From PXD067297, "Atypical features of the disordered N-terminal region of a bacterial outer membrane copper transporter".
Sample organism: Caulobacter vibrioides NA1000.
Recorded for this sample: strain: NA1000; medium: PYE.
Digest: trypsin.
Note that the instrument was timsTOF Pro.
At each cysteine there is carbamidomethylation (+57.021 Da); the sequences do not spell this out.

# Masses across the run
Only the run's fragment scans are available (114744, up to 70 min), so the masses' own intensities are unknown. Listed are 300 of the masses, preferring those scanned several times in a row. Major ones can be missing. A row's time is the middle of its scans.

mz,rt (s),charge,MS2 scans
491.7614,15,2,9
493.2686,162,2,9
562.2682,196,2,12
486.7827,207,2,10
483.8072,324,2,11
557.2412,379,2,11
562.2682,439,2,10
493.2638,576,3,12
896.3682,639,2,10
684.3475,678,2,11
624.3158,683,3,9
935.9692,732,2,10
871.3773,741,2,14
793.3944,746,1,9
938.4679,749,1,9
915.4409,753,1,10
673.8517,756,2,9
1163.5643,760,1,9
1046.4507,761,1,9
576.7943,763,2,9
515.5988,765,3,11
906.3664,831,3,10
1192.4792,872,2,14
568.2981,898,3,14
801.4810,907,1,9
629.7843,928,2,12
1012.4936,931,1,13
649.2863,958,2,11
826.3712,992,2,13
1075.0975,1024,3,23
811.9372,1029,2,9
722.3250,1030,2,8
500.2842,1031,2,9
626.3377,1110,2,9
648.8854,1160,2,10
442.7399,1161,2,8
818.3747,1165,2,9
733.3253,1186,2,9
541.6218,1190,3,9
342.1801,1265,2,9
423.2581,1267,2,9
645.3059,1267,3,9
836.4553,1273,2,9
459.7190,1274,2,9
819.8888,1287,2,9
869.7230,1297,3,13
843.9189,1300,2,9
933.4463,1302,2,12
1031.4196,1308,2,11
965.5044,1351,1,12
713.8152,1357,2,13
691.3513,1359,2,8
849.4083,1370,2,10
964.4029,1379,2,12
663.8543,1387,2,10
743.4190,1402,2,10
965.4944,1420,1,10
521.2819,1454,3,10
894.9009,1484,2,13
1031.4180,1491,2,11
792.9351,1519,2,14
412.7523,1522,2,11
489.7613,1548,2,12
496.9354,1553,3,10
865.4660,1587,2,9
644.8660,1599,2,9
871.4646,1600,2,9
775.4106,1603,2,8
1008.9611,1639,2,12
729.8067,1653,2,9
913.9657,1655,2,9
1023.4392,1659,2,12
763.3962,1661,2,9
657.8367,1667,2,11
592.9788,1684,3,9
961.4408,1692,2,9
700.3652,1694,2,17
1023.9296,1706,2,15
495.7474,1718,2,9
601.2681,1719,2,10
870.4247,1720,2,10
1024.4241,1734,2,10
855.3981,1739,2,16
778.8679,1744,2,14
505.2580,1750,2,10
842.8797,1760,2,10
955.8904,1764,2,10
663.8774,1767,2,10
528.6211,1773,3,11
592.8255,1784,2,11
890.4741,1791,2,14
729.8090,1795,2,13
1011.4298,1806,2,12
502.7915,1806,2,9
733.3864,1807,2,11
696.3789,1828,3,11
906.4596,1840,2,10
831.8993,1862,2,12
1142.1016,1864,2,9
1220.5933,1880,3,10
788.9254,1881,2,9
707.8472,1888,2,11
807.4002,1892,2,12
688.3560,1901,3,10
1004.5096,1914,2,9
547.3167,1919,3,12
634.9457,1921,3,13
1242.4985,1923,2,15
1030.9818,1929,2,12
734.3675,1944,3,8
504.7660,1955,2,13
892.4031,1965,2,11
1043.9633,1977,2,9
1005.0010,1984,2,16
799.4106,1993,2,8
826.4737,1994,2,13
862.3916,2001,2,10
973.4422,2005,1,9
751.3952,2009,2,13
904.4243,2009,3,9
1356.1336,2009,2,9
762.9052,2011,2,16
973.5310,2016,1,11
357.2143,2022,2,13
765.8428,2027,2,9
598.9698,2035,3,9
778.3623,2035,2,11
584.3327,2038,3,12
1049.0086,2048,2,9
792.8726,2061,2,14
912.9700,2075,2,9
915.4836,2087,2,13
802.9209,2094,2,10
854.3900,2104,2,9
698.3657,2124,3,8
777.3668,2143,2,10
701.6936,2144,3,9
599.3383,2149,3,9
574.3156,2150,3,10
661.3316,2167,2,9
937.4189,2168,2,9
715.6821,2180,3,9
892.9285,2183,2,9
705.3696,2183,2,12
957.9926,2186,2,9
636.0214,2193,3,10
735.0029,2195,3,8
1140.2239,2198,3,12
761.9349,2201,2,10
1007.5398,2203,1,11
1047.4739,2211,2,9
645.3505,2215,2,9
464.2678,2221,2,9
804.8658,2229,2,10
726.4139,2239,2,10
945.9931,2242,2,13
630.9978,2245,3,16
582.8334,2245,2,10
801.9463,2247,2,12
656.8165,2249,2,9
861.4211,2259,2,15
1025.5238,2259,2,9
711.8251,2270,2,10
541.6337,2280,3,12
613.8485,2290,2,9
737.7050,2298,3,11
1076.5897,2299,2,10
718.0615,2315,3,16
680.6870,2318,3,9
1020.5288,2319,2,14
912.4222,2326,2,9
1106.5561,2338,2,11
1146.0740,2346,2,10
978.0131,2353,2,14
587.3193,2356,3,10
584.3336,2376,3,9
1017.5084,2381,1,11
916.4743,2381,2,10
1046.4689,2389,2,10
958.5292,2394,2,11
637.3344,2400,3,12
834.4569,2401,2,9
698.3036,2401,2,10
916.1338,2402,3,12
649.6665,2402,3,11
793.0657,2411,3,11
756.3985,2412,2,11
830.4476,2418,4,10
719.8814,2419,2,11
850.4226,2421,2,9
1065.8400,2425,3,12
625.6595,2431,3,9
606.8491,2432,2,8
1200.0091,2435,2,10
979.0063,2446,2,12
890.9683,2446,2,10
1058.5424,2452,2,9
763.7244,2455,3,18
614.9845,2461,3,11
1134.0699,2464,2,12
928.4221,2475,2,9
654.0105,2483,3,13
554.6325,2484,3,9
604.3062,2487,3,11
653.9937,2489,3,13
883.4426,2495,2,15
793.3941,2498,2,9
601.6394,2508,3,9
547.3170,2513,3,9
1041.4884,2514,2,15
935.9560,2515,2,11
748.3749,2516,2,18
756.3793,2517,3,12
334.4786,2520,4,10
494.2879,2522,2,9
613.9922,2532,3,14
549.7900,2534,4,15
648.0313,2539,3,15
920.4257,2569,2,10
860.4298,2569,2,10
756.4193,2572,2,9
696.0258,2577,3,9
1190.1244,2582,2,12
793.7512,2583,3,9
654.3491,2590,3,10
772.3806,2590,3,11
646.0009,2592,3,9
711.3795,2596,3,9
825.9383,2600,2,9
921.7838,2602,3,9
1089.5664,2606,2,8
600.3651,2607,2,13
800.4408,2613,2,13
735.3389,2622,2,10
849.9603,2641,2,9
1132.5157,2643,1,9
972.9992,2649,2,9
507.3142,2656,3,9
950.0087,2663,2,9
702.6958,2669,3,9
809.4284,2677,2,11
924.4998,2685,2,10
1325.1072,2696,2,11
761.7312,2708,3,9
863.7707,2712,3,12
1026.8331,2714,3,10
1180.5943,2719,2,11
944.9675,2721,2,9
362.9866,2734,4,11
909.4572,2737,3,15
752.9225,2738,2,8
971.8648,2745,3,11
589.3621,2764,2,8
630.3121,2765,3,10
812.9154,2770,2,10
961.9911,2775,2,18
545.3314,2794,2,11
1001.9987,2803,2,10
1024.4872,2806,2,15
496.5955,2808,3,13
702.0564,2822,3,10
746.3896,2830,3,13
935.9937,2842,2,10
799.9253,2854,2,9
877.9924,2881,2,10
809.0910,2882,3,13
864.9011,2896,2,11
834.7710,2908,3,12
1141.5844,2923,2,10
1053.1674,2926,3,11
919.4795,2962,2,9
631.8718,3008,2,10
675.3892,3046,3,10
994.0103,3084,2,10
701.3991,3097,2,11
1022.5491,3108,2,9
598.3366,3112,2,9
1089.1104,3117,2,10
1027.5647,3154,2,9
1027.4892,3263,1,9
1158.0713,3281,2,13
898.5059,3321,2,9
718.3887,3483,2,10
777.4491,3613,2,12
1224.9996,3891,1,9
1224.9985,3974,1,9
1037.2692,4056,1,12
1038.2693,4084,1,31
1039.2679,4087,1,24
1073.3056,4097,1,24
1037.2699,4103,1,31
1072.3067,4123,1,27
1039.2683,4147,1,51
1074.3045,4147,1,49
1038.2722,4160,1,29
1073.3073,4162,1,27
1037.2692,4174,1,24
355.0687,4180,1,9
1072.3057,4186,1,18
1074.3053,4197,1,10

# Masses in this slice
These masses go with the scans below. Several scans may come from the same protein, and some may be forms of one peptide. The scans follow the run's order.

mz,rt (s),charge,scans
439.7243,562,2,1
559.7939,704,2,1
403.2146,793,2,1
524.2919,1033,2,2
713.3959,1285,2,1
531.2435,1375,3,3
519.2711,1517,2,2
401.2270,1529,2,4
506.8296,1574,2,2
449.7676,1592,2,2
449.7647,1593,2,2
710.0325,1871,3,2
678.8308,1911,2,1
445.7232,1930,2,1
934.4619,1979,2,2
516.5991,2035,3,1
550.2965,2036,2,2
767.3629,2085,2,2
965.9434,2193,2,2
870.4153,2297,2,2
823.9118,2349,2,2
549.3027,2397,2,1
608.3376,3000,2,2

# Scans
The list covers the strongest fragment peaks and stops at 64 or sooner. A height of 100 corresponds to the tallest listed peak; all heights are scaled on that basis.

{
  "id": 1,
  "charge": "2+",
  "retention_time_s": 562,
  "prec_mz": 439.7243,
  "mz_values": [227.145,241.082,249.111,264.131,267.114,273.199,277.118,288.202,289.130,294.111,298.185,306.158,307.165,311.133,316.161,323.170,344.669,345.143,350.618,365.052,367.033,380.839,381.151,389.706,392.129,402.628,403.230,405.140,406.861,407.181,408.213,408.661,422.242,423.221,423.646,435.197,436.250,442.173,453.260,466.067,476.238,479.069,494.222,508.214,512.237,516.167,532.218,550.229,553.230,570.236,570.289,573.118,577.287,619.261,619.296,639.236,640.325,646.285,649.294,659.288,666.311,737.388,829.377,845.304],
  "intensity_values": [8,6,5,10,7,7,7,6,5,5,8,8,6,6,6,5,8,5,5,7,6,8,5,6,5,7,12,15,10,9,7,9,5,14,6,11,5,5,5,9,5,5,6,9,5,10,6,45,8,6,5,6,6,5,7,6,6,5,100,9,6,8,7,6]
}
Ions assigned:
289.130,y2-17
306.158,y2
435.197,y3
532.218,y4-18
550.229,y4
649.294,y5
Possible peptides:
1) TKVDEMR (high)

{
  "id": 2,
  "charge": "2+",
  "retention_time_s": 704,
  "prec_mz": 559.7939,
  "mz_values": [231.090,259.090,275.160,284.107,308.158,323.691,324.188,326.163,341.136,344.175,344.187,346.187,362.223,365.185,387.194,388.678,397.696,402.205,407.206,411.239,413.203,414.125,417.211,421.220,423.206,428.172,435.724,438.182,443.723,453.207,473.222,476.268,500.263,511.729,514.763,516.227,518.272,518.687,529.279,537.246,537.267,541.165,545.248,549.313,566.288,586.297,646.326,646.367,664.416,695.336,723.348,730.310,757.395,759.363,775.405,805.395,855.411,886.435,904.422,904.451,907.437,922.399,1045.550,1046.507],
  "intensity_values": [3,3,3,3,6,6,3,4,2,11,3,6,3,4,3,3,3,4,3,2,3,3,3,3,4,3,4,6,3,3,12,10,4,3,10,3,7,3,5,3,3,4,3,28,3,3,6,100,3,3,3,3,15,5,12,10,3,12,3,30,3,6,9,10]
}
Ions assigned:
259.090,int. EE
275.160,y5(2+)
323.691,y6(2+)
344.187,b3
443.723,y8-18(2+)
473.222,b4
500.263,y9-18(2+)
549.313,y5
646.367,y6
757.395,y7-18
775.405,y7
886.435,y8-18
904.451,y8
Possible peptides:
1) TLEEPPPHAK (high)

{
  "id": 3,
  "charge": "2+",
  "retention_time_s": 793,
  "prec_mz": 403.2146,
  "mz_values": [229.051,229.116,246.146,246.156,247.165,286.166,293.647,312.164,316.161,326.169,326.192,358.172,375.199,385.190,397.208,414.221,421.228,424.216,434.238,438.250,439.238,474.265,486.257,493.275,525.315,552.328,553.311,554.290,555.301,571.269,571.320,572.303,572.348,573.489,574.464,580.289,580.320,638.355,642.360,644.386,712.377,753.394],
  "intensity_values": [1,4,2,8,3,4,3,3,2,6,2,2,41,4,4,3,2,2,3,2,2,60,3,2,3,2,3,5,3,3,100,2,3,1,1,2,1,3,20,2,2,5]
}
Ions assigned:
246.156,y2
286.166,y5(2+)
326.169,int. PVE
358.172,y3-17
375.199,y3
397.208,int. APVE
474.265,y4
553.311,y5-18
554.290,y5-17
571.320,y5
642.360,y6
Possible peptides:
1) YAPVEAR (very high)

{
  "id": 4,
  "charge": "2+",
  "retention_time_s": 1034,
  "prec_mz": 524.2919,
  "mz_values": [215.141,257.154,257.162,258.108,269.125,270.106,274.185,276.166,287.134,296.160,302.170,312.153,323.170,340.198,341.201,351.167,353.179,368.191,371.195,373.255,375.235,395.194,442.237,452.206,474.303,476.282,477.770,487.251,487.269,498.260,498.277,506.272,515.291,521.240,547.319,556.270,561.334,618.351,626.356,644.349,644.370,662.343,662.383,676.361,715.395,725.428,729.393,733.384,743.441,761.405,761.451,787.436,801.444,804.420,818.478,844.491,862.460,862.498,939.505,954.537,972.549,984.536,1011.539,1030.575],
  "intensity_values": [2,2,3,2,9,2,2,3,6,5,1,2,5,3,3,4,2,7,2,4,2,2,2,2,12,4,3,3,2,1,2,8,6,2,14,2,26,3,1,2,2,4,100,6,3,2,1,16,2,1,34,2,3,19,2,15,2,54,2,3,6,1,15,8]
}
Ions assigned:
257.162,y2-17
269.125,b3-18
270.106,b3-17
274.185,y2
287.134,b3
302.170,int. TVT
368.191,b4-18
373.255,y3
474.303,y4
487.251,b5
487.269,y9-17(2+)
515.291,p-18(2+)
556.270,b6-18
561.334,y5
644.370,y6-18
662.383,y6
743.441,y7-18
761.451,y7
844.491,y8-18
862.498,y8
972.549,y9-18
Possible peptides:
1) GQTVTSTVVR (very high)
Probable second peptide in the scan: ELAGEATVTR, 2+, precursor 523.78. Ions: y2 276.166, b4 371.195, y3 375.235, y4 476.282, y5 547.319, y6 676.361, y7 733.384, y8 804.420

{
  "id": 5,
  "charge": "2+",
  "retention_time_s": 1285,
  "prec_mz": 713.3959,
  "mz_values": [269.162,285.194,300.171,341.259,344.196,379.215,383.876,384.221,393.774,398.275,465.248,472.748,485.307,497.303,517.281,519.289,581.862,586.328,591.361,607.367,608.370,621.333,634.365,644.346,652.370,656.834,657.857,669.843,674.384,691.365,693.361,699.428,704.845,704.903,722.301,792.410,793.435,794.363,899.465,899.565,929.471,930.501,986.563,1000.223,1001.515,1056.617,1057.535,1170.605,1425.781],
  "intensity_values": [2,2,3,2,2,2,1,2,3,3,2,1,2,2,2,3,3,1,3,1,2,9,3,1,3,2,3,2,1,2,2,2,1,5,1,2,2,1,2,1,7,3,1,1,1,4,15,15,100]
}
Ions assigned:
465.248,y9(2+)
497.303,b6
517.281,b12-18(2+)
586.328,y6-18
621.333,y13(2+)
634.365,b7
656.834,y14(2+)
691.365,y7
792.410,y8
929.471,y9
1057.535,y11
1170.605,y12
Possible peptides:
1) LAAIGAHTSAGTLSR (high)

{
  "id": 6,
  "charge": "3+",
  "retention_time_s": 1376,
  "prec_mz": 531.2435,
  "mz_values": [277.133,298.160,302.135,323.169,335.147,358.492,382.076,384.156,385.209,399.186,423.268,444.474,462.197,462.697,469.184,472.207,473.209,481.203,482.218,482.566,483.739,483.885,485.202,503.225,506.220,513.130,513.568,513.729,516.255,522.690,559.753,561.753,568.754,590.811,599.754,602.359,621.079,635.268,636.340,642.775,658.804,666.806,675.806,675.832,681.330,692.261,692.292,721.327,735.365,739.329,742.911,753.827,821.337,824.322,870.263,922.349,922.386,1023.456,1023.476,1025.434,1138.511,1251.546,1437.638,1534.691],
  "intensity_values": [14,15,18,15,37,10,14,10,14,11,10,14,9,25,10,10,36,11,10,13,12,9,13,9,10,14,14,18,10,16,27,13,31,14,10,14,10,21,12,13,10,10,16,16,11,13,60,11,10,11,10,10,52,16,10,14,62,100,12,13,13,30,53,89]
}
Ions assigned:
302.135,int. SVD
323.169,b4-18
335.147,y2
399.186,int. PSVD
472.207,y3
559.753,y9-18(2+)
568.754,y9(2+)
635.268,y4
666.806,y11-18(2+)
675.806,y11(2+)
692.292,y5
821.337,y6
922.386,y7
1251.546,y10
1437.638,y12
1534.691,y13
Possible peptides:
1) GPSVDLTTEGYHCR (very high)

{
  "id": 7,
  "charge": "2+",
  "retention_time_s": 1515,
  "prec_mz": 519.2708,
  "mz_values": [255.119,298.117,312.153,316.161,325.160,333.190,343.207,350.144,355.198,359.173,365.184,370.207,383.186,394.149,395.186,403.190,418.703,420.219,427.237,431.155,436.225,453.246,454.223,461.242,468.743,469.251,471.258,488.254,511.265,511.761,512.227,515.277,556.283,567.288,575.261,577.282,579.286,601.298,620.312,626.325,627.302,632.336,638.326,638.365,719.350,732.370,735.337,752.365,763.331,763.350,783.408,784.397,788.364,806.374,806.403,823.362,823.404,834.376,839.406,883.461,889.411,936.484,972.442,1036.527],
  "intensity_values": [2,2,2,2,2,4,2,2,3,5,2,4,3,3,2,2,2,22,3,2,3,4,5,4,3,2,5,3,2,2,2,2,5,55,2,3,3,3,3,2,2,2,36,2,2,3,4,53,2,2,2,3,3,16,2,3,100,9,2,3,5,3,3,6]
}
Ions assigned:
316.161,y3-17
333.190,y3
370.207,int. LANA
383.186,b4-17
403.190,y4-17
420.219,y4
453.246,b5-18
454.223,b5-17
468.743,y9(2+)
471.258,b5
567.288,y5
601.298,b6-17
620.312,y6-18
638.326,y6
735.337,y7-17
752.365,y7
806.374,y8-17
806.403,b8
823.404,y8
936.484,y9
Possible peptides:
1) TLANAFSTGR (very high)

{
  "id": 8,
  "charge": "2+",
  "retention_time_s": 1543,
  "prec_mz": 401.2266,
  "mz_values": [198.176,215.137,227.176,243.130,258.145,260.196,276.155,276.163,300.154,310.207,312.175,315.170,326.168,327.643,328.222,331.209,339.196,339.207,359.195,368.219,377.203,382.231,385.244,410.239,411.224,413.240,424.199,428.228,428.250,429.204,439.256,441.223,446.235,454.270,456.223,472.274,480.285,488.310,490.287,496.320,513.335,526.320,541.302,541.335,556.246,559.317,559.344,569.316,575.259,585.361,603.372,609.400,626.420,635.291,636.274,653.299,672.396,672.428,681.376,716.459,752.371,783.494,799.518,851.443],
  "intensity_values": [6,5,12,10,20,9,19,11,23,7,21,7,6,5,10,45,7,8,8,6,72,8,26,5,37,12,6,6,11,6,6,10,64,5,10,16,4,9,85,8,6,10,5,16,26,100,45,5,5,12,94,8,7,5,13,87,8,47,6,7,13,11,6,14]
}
Ions assigned:
215.137,a2
243.130,b2
328.222,a3
331.209,y3
428.228,y4-18
429.204,y4-17
446.235,y4
541.302,y5-18
559.317,y5
672.396,y6
Possible peptides:
1) ELLDGVR (high)
Probable second peptide in the scan: KLADILK, 2+, precursor 400.76. Ions: y2 260.196, b4 428.250, b5 541.335, y5 559.344, y6 672.428

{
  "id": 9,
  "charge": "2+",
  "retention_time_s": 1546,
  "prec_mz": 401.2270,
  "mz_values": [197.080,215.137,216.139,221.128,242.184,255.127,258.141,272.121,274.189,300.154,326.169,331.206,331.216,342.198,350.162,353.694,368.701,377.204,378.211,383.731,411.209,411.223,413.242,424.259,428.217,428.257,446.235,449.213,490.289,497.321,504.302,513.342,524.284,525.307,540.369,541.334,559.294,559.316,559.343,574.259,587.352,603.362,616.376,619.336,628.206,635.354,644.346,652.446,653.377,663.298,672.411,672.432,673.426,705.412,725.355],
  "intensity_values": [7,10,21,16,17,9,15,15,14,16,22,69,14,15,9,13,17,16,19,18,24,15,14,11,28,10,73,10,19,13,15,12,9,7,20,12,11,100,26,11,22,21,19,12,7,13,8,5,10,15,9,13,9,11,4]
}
Same precursor as scan 8 and at about the same time. Shared peaks include scan 8's y3, y4, y5 and y6.
Ions assigned:
215.137,a2
272.121,int. DGV
274.189,y2
331.206,y3
428.217,y4-18
446.235,y4
559.316,y5
672.411,y6
Possible peptides:
1) ELLDGVR (very high)

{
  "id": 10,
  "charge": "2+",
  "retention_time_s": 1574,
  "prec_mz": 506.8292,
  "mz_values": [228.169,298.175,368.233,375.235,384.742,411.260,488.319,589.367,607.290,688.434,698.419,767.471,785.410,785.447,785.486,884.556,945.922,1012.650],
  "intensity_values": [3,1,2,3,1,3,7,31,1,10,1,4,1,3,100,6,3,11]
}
Ions assigned:
228.169,b2
298.175,int. PVT
375.235,y3
411.260,b8-17(2+)
488.319,y4
589.367,y5
688.434,y6
767.471,y7-18
785.486,y7
884.556,y8
1012.650,p
Possible peptides:
1) KVPVTILSR (very high)

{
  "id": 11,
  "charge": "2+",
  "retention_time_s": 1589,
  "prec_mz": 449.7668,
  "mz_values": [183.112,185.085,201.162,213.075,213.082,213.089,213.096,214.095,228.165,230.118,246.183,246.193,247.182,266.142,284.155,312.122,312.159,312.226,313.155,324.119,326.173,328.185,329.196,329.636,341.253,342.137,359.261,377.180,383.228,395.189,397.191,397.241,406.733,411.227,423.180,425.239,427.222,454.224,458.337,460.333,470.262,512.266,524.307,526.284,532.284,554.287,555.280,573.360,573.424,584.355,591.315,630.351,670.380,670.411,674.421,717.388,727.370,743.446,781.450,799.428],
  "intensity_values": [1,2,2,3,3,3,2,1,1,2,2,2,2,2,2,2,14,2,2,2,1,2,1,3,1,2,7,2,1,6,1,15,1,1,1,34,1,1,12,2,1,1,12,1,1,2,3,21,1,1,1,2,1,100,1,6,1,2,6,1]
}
Ions assigned:
213.089,int. PD
246.183,y2
312.159,int. PDV
326.173,b3
328.185,int. DVL
341.253,y3-18
359.261,y3
423.180,b4-18
425.239,int. PDVL
458.337,y4
524.307,int. PDVLV
573.360,y5
670.411,y6
781.450,y7-18
Possible peptides:
1) VEPDVLVK (very high)

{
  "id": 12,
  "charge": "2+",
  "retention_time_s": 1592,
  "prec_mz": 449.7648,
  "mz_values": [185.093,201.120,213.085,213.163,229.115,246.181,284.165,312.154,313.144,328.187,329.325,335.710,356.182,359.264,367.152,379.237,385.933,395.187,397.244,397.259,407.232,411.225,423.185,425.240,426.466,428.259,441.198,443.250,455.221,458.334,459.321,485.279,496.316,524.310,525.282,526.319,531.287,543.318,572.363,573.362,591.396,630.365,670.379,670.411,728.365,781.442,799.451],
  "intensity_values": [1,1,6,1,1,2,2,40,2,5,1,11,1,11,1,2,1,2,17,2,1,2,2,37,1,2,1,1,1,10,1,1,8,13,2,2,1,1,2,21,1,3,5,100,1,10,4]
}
The same precursor as scan 11 and at about the same time. Shared peaks include that scan's y2, y3, y4, y5 and y6.
Ions assigned:
185.093,int. PD-28
201.120,a2
213.085,int. PD
229.115,b2
246.181,y2
312.154,int. PDV
328.187,int. DVL
335.710,y6(2+)
359.264,y3
423.185,b4-18
425.240,int. PDVL
441.198,b4
458.334,y4
524.310,int. PDVLV
573.362,y5
670.411,y6
781.442,y7-18
799.451,y7
Possible peptides:
1) VEPDVLVK (very high)

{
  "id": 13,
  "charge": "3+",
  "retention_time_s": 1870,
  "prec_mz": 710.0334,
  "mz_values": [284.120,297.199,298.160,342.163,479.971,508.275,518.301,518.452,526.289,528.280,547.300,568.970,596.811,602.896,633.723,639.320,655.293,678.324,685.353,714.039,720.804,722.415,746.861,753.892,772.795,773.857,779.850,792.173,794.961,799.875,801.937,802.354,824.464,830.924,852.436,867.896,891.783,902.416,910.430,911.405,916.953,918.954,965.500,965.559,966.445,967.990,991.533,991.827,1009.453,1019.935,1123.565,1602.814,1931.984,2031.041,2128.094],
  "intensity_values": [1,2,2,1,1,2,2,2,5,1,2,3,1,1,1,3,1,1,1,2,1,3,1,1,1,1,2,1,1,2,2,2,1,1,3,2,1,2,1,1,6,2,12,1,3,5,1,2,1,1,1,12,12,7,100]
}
Ions assigned:
508.275,b5-18
526.289,b5
547.300,y10(2+)
722.415,y6
852.436,y16(2+)
916.953,y17(2+)
965.500,y9
1602.814,y15
1931.984,y18
2031.041,y19
2128.094,p
Possible peptides:
1) PVVETPPEGEKGDAYTVLAR (high)

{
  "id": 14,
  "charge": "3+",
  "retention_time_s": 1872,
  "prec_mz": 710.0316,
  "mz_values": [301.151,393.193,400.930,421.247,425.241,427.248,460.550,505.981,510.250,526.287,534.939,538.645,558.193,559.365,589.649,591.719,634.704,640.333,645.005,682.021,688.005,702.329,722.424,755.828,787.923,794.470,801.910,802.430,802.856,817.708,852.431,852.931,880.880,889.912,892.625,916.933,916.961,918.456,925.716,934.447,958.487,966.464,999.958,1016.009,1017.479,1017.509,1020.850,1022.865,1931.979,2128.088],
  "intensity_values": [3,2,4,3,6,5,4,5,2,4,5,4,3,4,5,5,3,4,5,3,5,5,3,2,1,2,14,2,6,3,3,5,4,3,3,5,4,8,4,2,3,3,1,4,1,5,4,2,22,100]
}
The same precursor as scan 13 and at about the same time. Shared peaks include that scan's b5, y6, y16(2+), y17(2+) and y18.
Ions assigned:
301.151,int. KGD
425.241,b4
526.287,b5
559.365,y5
640.333,y12(2+)
722.424,y6
801.910,y15(2+)
852.431,y16(2+)
852.931,y16(2+) iso1
916.961,y17(2+)
1016.009,y19(2+)
1017.479,b10-18
1931.979,y18
2128.088,p
Possible peptides:
1) PVVETPPEGEKGDAYTVLAR (high)

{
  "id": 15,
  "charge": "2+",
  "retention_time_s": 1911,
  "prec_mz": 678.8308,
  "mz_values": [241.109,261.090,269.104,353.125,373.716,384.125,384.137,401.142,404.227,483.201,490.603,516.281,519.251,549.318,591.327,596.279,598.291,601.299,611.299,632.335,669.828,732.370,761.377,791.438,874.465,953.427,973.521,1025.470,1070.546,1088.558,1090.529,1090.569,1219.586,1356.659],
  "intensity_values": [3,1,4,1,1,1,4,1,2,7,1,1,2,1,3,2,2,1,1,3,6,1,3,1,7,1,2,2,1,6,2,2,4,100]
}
Ions assigned:
241.109,a2
269.104,b2
384.137,b3
404.227,y4
483.201,b4
519.251,y5
596.279,b5
601.299,y11-18(2+)
632.335,y6
669.828,p-18(2+)
761.377,y7
874.465,y8
953.427,b8
973.521,y9
1070.546,y10-18
1088.558,y10
1219.586,y11
1356.659,p
Possible peptides:
1) HMDVLELDAASR (very high)

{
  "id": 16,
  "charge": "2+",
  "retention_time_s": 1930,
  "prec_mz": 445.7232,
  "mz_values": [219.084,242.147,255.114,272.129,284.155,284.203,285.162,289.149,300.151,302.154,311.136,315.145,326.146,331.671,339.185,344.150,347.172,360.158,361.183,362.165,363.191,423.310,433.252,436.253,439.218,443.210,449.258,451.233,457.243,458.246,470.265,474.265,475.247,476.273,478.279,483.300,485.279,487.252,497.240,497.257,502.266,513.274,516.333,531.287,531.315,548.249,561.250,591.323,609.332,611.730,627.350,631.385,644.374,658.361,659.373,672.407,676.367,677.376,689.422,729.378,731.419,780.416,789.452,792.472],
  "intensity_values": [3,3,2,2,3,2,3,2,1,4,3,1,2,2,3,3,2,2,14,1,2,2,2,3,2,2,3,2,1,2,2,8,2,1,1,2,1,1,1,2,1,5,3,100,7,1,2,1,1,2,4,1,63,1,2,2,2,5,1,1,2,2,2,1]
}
Ions assigned:
242.147,int. GLA
302.154,int. MLG
360.158,b3
361.183,y3
457.243,y4-17
474.265,y4
513.274,y5-18
531.287,y5
627.350,y6-17
644.374,y6
Possible peptides:
1) DMLGLADR (very high)

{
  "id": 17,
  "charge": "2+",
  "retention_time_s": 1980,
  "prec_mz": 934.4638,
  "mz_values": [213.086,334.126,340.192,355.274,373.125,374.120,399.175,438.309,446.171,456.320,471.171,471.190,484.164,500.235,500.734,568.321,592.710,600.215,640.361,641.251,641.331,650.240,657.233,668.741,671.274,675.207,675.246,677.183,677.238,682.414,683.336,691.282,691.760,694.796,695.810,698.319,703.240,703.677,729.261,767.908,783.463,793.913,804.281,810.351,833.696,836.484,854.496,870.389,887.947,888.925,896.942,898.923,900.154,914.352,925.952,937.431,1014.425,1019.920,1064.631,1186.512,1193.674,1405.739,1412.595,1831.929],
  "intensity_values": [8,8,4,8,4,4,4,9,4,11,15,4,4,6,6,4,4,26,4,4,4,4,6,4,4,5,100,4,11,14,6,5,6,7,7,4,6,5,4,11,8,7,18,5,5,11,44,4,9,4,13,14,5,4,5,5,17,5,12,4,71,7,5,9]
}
Ions assigned:
213.086,int. PD
334.126,y3
355.274,b3
374.120,int. DEE
438.309,b4-18
456.320,b4
471.171,int. EPDE
600.215,int. PDEEE
657.233,y6-18
675.246,y6
682.414,b6
767.908,b14(2+)
783.463,b7
804.281,y7
836.484,b8-18
854.496,b8
887.947,b16-18(2+)
896.942,b16(2+)
925.952,p-17(2+)
1014.425,y9
1064.631,b10
1186.512,y11
1193.674,b11
1405.739,b13
1412.595,y13
Possible peptides:
1) KILTPETAPLEPDEEEG (very high)

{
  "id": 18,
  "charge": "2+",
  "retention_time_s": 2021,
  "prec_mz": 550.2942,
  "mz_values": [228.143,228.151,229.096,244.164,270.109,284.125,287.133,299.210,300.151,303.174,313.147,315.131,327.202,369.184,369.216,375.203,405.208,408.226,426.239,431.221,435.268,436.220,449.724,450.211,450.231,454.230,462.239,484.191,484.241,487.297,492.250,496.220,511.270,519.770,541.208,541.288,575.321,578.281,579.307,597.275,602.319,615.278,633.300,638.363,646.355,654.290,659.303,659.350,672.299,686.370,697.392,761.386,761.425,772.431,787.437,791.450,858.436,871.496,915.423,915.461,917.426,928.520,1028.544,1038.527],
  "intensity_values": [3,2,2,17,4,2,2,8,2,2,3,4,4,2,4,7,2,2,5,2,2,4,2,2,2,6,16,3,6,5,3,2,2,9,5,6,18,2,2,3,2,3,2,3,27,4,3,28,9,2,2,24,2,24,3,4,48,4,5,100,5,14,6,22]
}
Ions assigned:
244.164,y2
270.109,int. GPD
284.125,int. PDA
375.203,y3
436.220,b5-18
449.724,y9-17(2+)
454.230,b5
462.239,y4
484.241,int. PDALS
541.288,p-18(2+)
575.321,y5
615.278,int. PDALSM
646.355,y6
761.386,y7
858.436,y8
915.461,y9
1028.544,y10
Possible peptides:
1) ALGPDALSMPK (very high)

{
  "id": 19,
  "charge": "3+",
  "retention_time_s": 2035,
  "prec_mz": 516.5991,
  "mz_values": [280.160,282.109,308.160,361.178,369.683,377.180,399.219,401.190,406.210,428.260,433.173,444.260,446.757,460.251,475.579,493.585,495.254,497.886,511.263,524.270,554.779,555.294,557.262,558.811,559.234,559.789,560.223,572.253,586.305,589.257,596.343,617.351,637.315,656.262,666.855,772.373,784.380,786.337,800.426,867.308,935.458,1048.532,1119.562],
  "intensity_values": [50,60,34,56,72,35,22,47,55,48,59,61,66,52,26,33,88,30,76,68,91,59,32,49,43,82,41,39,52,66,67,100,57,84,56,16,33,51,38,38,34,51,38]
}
Ions assigned:
406.210,y4
524.270,y9(2+)
559.789,y10(2+)
596.343,b6-18
637.315,b11(2+)
666.855,y12(2+)
Possible peptides:
1) SQTIALYEHVMAGK (high)

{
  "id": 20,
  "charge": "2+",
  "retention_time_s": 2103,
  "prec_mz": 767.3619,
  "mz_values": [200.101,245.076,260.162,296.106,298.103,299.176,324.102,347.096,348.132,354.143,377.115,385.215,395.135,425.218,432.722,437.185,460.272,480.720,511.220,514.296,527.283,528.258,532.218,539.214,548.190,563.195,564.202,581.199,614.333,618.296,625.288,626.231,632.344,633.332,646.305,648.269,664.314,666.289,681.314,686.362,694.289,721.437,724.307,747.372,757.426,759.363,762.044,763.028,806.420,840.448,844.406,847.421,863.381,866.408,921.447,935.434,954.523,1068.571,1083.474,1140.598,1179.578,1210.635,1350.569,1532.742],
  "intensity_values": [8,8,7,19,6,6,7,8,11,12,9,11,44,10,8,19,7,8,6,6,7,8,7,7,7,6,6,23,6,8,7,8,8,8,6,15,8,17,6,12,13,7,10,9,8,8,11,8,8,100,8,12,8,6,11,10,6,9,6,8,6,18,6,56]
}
Ions assigned:
296.106,a2
324.102,b2
395.135,b3
460.272,y4
563.195,b5-18
581.199,b5
666.289,a6
686.362,y6
694.289,b6
840.448,y8
1068.571,y10
1210.635,y12
Possible peptides:
1) CYAADLPGPEEALK (very high)

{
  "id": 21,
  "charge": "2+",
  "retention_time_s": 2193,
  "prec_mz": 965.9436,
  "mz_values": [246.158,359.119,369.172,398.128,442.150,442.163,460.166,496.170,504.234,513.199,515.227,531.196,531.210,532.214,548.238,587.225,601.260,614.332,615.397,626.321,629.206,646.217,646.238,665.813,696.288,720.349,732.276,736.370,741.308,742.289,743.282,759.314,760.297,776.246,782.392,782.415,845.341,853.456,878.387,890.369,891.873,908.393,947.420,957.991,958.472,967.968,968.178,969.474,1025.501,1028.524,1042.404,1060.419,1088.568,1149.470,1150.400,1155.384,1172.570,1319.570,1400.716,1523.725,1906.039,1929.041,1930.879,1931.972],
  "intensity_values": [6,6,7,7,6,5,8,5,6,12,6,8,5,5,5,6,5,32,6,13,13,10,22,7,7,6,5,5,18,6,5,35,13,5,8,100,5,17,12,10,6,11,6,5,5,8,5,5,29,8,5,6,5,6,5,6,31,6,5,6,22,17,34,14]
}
Ions assigned:
246.158,y2
359.119,b3
442.163,b4-18
460.166,b4
513.199,b5-18
531.210,b5
614.332,y6
629.206,b6-17
646.238,b6
736.370,y15(2+)
741.308,b7-18
742.289,b7-17
759.314,b7
782.415,y8
853.456,y9
1025.501,y11
1060.419,b10-18
1149.470,b11
1172.570,y12
1930.879,p
Possible peptides:
1) DENTADIFGDAPAPAAEAR (very high)

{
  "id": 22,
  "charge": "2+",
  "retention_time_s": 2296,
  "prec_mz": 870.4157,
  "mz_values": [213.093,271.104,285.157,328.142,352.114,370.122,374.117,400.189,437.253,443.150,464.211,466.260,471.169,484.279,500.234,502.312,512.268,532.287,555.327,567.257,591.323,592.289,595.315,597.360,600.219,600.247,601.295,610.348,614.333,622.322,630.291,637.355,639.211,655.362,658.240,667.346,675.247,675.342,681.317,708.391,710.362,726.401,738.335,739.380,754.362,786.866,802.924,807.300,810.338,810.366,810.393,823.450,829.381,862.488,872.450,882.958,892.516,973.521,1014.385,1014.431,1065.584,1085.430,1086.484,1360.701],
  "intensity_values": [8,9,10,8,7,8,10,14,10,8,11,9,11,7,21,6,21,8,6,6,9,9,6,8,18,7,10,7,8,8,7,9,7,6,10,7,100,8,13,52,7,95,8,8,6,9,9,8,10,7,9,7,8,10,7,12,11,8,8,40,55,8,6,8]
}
Against scan 17, the neutral mass is about 128.10 Da lighter. Recurring here: that scan's y6 and y9. Moved by the same mass: that scan's b7 to 655.362 (b6 here), b8 to 726.401 (b7 here), b11 to 1065.584 (b10 here).
Ions assigned:
374.117,int. DEE
471.169,int. EPDE
637.355,b6-18
655.362,b6
675.247,y6
708.391,b7-18
726.401,b7
823.450,b8
1014.431,y9
1065.584,b10
Possible peptides:
1) ILTPETAPLEPDEEEG (high)

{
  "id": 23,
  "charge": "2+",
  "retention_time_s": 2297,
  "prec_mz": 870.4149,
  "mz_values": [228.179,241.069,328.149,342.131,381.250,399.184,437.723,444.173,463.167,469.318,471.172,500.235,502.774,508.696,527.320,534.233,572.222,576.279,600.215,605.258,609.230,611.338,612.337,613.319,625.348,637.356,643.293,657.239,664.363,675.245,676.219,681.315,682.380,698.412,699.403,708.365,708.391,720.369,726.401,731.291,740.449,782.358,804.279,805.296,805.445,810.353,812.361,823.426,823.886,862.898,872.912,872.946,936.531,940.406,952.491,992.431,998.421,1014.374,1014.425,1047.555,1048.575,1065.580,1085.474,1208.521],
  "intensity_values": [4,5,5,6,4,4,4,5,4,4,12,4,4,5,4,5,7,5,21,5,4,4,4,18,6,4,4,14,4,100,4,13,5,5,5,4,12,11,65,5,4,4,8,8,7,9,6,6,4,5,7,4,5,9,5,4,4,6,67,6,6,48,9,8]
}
The same precursor as scan 22 and at about the same time. Recurring here: that scan's b7, b10, y6 and y9.
Ions assigned:
328.149,int. TPE
342.131,int. EPD
399.184,int. PETA
463.167,y4
471.172,int. EPDE
600.215,int. PDEEE
637.356,b6-18
657.239,y6-18
675.245,y6
708.391,b7-18
726.401,b7
804.279,y7
805.445,b8-18
936.531,b9
1014.425,y9
1047.555,b10-18
1065.580,b10
1085.474,y10
Possible peptides:
1) ILTPETAPLEPDEEEG (high)

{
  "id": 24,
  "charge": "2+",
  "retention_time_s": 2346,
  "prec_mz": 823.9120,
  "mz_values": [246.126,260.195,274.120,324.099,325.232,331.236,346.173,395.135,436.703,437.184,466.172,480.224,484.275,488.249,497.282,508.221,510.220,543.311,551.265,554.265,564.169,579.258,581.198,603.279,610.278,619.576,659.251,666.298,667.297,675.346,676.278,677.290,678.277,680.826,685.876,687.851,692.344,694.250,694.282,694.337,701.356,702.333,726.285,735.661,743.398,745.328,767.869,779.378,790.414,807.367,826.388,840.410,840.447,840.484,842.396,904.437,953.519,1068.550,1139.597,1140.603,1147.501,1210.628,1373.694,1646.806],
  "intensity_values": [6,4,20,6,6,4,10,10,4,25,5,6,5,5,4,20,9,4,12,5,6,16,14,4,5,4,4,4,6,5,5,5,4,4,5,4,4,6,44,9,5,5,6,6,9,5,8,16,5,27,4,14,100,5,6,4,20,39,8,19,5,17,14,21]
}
Relative to scan 20, this peptide measures about 113.10 Da heavier. The peaks in common include that scan's y8, y10 and y12. Moved by the same mass: scan 20's b5 to 694.282 (b6 here).
Ions assigned:
246.126,a2
260.195,y2
274.120,b2
324.099,int. CY
331.236,y3
395.135,int. CYA
437.184,b3
466.172,int. CYAA
480.224,a4
508.221,b4
510.220,int. PGPEE
551.265,a5
579.258,b5
676.278,b6-18
694.282,b6
743.398,y7
779.378,a7
807.367,b7
840.447,y8
904.437,b8
953.519,y9
1068.550,y10
1139.597,y11
1210.628,y12
1373.694,y13
1646.806,p
Possible peptides:
1) LCYAADLPGPEEALK (very high)

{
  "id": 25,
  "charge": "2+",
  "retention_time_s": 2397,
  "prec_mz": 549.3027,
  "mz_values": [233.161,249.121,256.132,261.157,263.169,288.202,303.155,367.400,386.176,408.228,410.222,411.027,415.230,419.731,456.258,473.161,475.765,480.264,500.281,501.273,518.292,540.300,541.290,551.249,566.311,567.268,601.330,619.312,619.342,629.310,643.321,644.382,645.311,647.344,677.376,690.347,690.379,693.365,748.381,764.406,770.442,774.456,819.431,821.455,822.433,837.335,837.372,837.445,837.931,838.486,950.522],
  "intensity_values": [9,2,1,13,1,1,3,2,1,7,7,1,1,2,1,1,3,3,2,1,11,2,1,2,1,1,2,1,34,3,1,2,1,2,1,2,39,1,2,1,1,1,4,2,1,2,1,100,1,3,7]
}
Ions assigned:
233.161,a2
261.157,b2
288.202,y2
408.228,b3
410.222,y7-18(2+)
475.765,y8(2+)
500.281,y4-18
501.273,y4-17
518.292,y4
540.300,p-18(2+)
601.330,y5-18
619.342,y5
690.379,y6
819.431,y7-18
837.445,y7
950.522,y8
Possible peptides:
1) FIFATTEIR (very high)

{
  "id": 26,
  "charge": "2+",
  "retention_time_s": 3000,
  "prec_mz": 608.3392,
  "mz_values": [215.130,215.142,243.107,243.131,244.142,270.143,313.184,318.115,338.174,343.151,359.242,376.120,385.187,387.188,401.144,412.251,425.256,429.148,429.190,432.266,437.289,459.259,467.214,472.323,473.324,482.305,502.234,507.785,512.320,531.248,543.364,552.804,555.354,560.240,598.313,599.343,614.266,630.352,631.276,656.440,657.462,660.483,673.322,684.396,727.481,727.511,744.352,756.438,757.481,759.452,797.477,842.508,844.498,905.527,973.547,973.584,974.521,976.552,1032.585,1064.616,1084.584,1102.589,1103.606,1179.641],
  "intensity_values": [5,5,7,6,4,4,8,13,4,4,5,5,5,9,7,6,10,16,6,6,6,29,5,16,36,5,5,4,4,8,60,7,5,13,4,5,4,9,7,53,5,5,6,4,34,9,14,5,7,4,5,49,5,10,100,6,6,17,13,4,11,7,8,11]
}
Ions assigned:
215.142,a2
243.131,b2
359.242,y3
472.323,y4
543.364,y5
560.240,b5
599.343,p-18(2+)
656.440,y6
673.322,b6
727.481,y7
744.352,b7
842.508,y8
973.547,y9
1084.584,y10-18
1102.589,y10
Possible peptides:
1) IEMDALALIAR (very high)

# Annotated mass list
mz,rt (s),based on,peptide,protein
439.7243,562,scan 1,TKVDEMR,dnaX
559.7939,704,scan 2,TLEEPPPHAK,dnaX
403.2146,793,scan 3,YAPVEAR,dnaX
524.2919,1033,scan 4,GQTVTSTVVR,dnaX
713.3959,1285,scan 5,LAAIGAHTSAGTLSR,dnaX
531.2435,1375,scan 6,GPSVDLTTEGYHCR,dnaX
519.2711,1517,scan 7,TLANAFSTGR,dnaX
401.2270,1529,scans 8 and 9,ELLDGVR,dnaX
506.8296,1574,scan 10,KVPVTILSR,dnaX
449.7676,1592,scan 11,VEPDVLVK,dnaX
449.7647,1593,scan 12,VEPDVLVK,dnaX
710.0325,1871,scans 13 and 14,PVVETPPEGEKGDAYTVLAR,dnaX
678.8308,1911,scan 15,HMDVLELDAASR,dnaX
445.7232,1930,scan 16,DMLGLADR,dnaX
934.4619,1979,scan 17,KILTPETAPLEPDEEEG,dnaX
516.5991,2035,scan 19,SQTIALYEHVMAGK,dnaX
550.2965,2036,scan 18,ALGPDALSMPK,dnaX
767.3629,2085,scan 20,CYAADLPGPEEALK,dnaX
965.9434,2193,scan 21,DENTADIFGDAPAPAAEAR,dnaX
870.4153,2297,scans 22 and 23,ILTPETAPLEPDEEEG,dnaX
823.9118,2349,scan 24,LCYAADLPGPEEALK,dnaX
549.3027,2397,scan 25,FIFATTEIR,dnaX
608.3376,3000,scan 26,IEMDALALIAR,dnaX

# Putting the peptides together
- Scans 1, 2, 3, 4, 5, 6, 7, 8, 9, 10, 11, 12, 13, 14, 15, 16, 17, 18, 19, 20, 21, 22, 23, 24, 25 and 26: 22 peptides of DNA polymerase III subunit gamma/tau (dnaX, A0A0H3C6E2). These scans cover residues 23-61, 80-89, 124-137, 144-176, 199-226, 235-242, 255-265, 288-319, 356-366, 372-386, 415-429 and 592-608 of its 608 residues.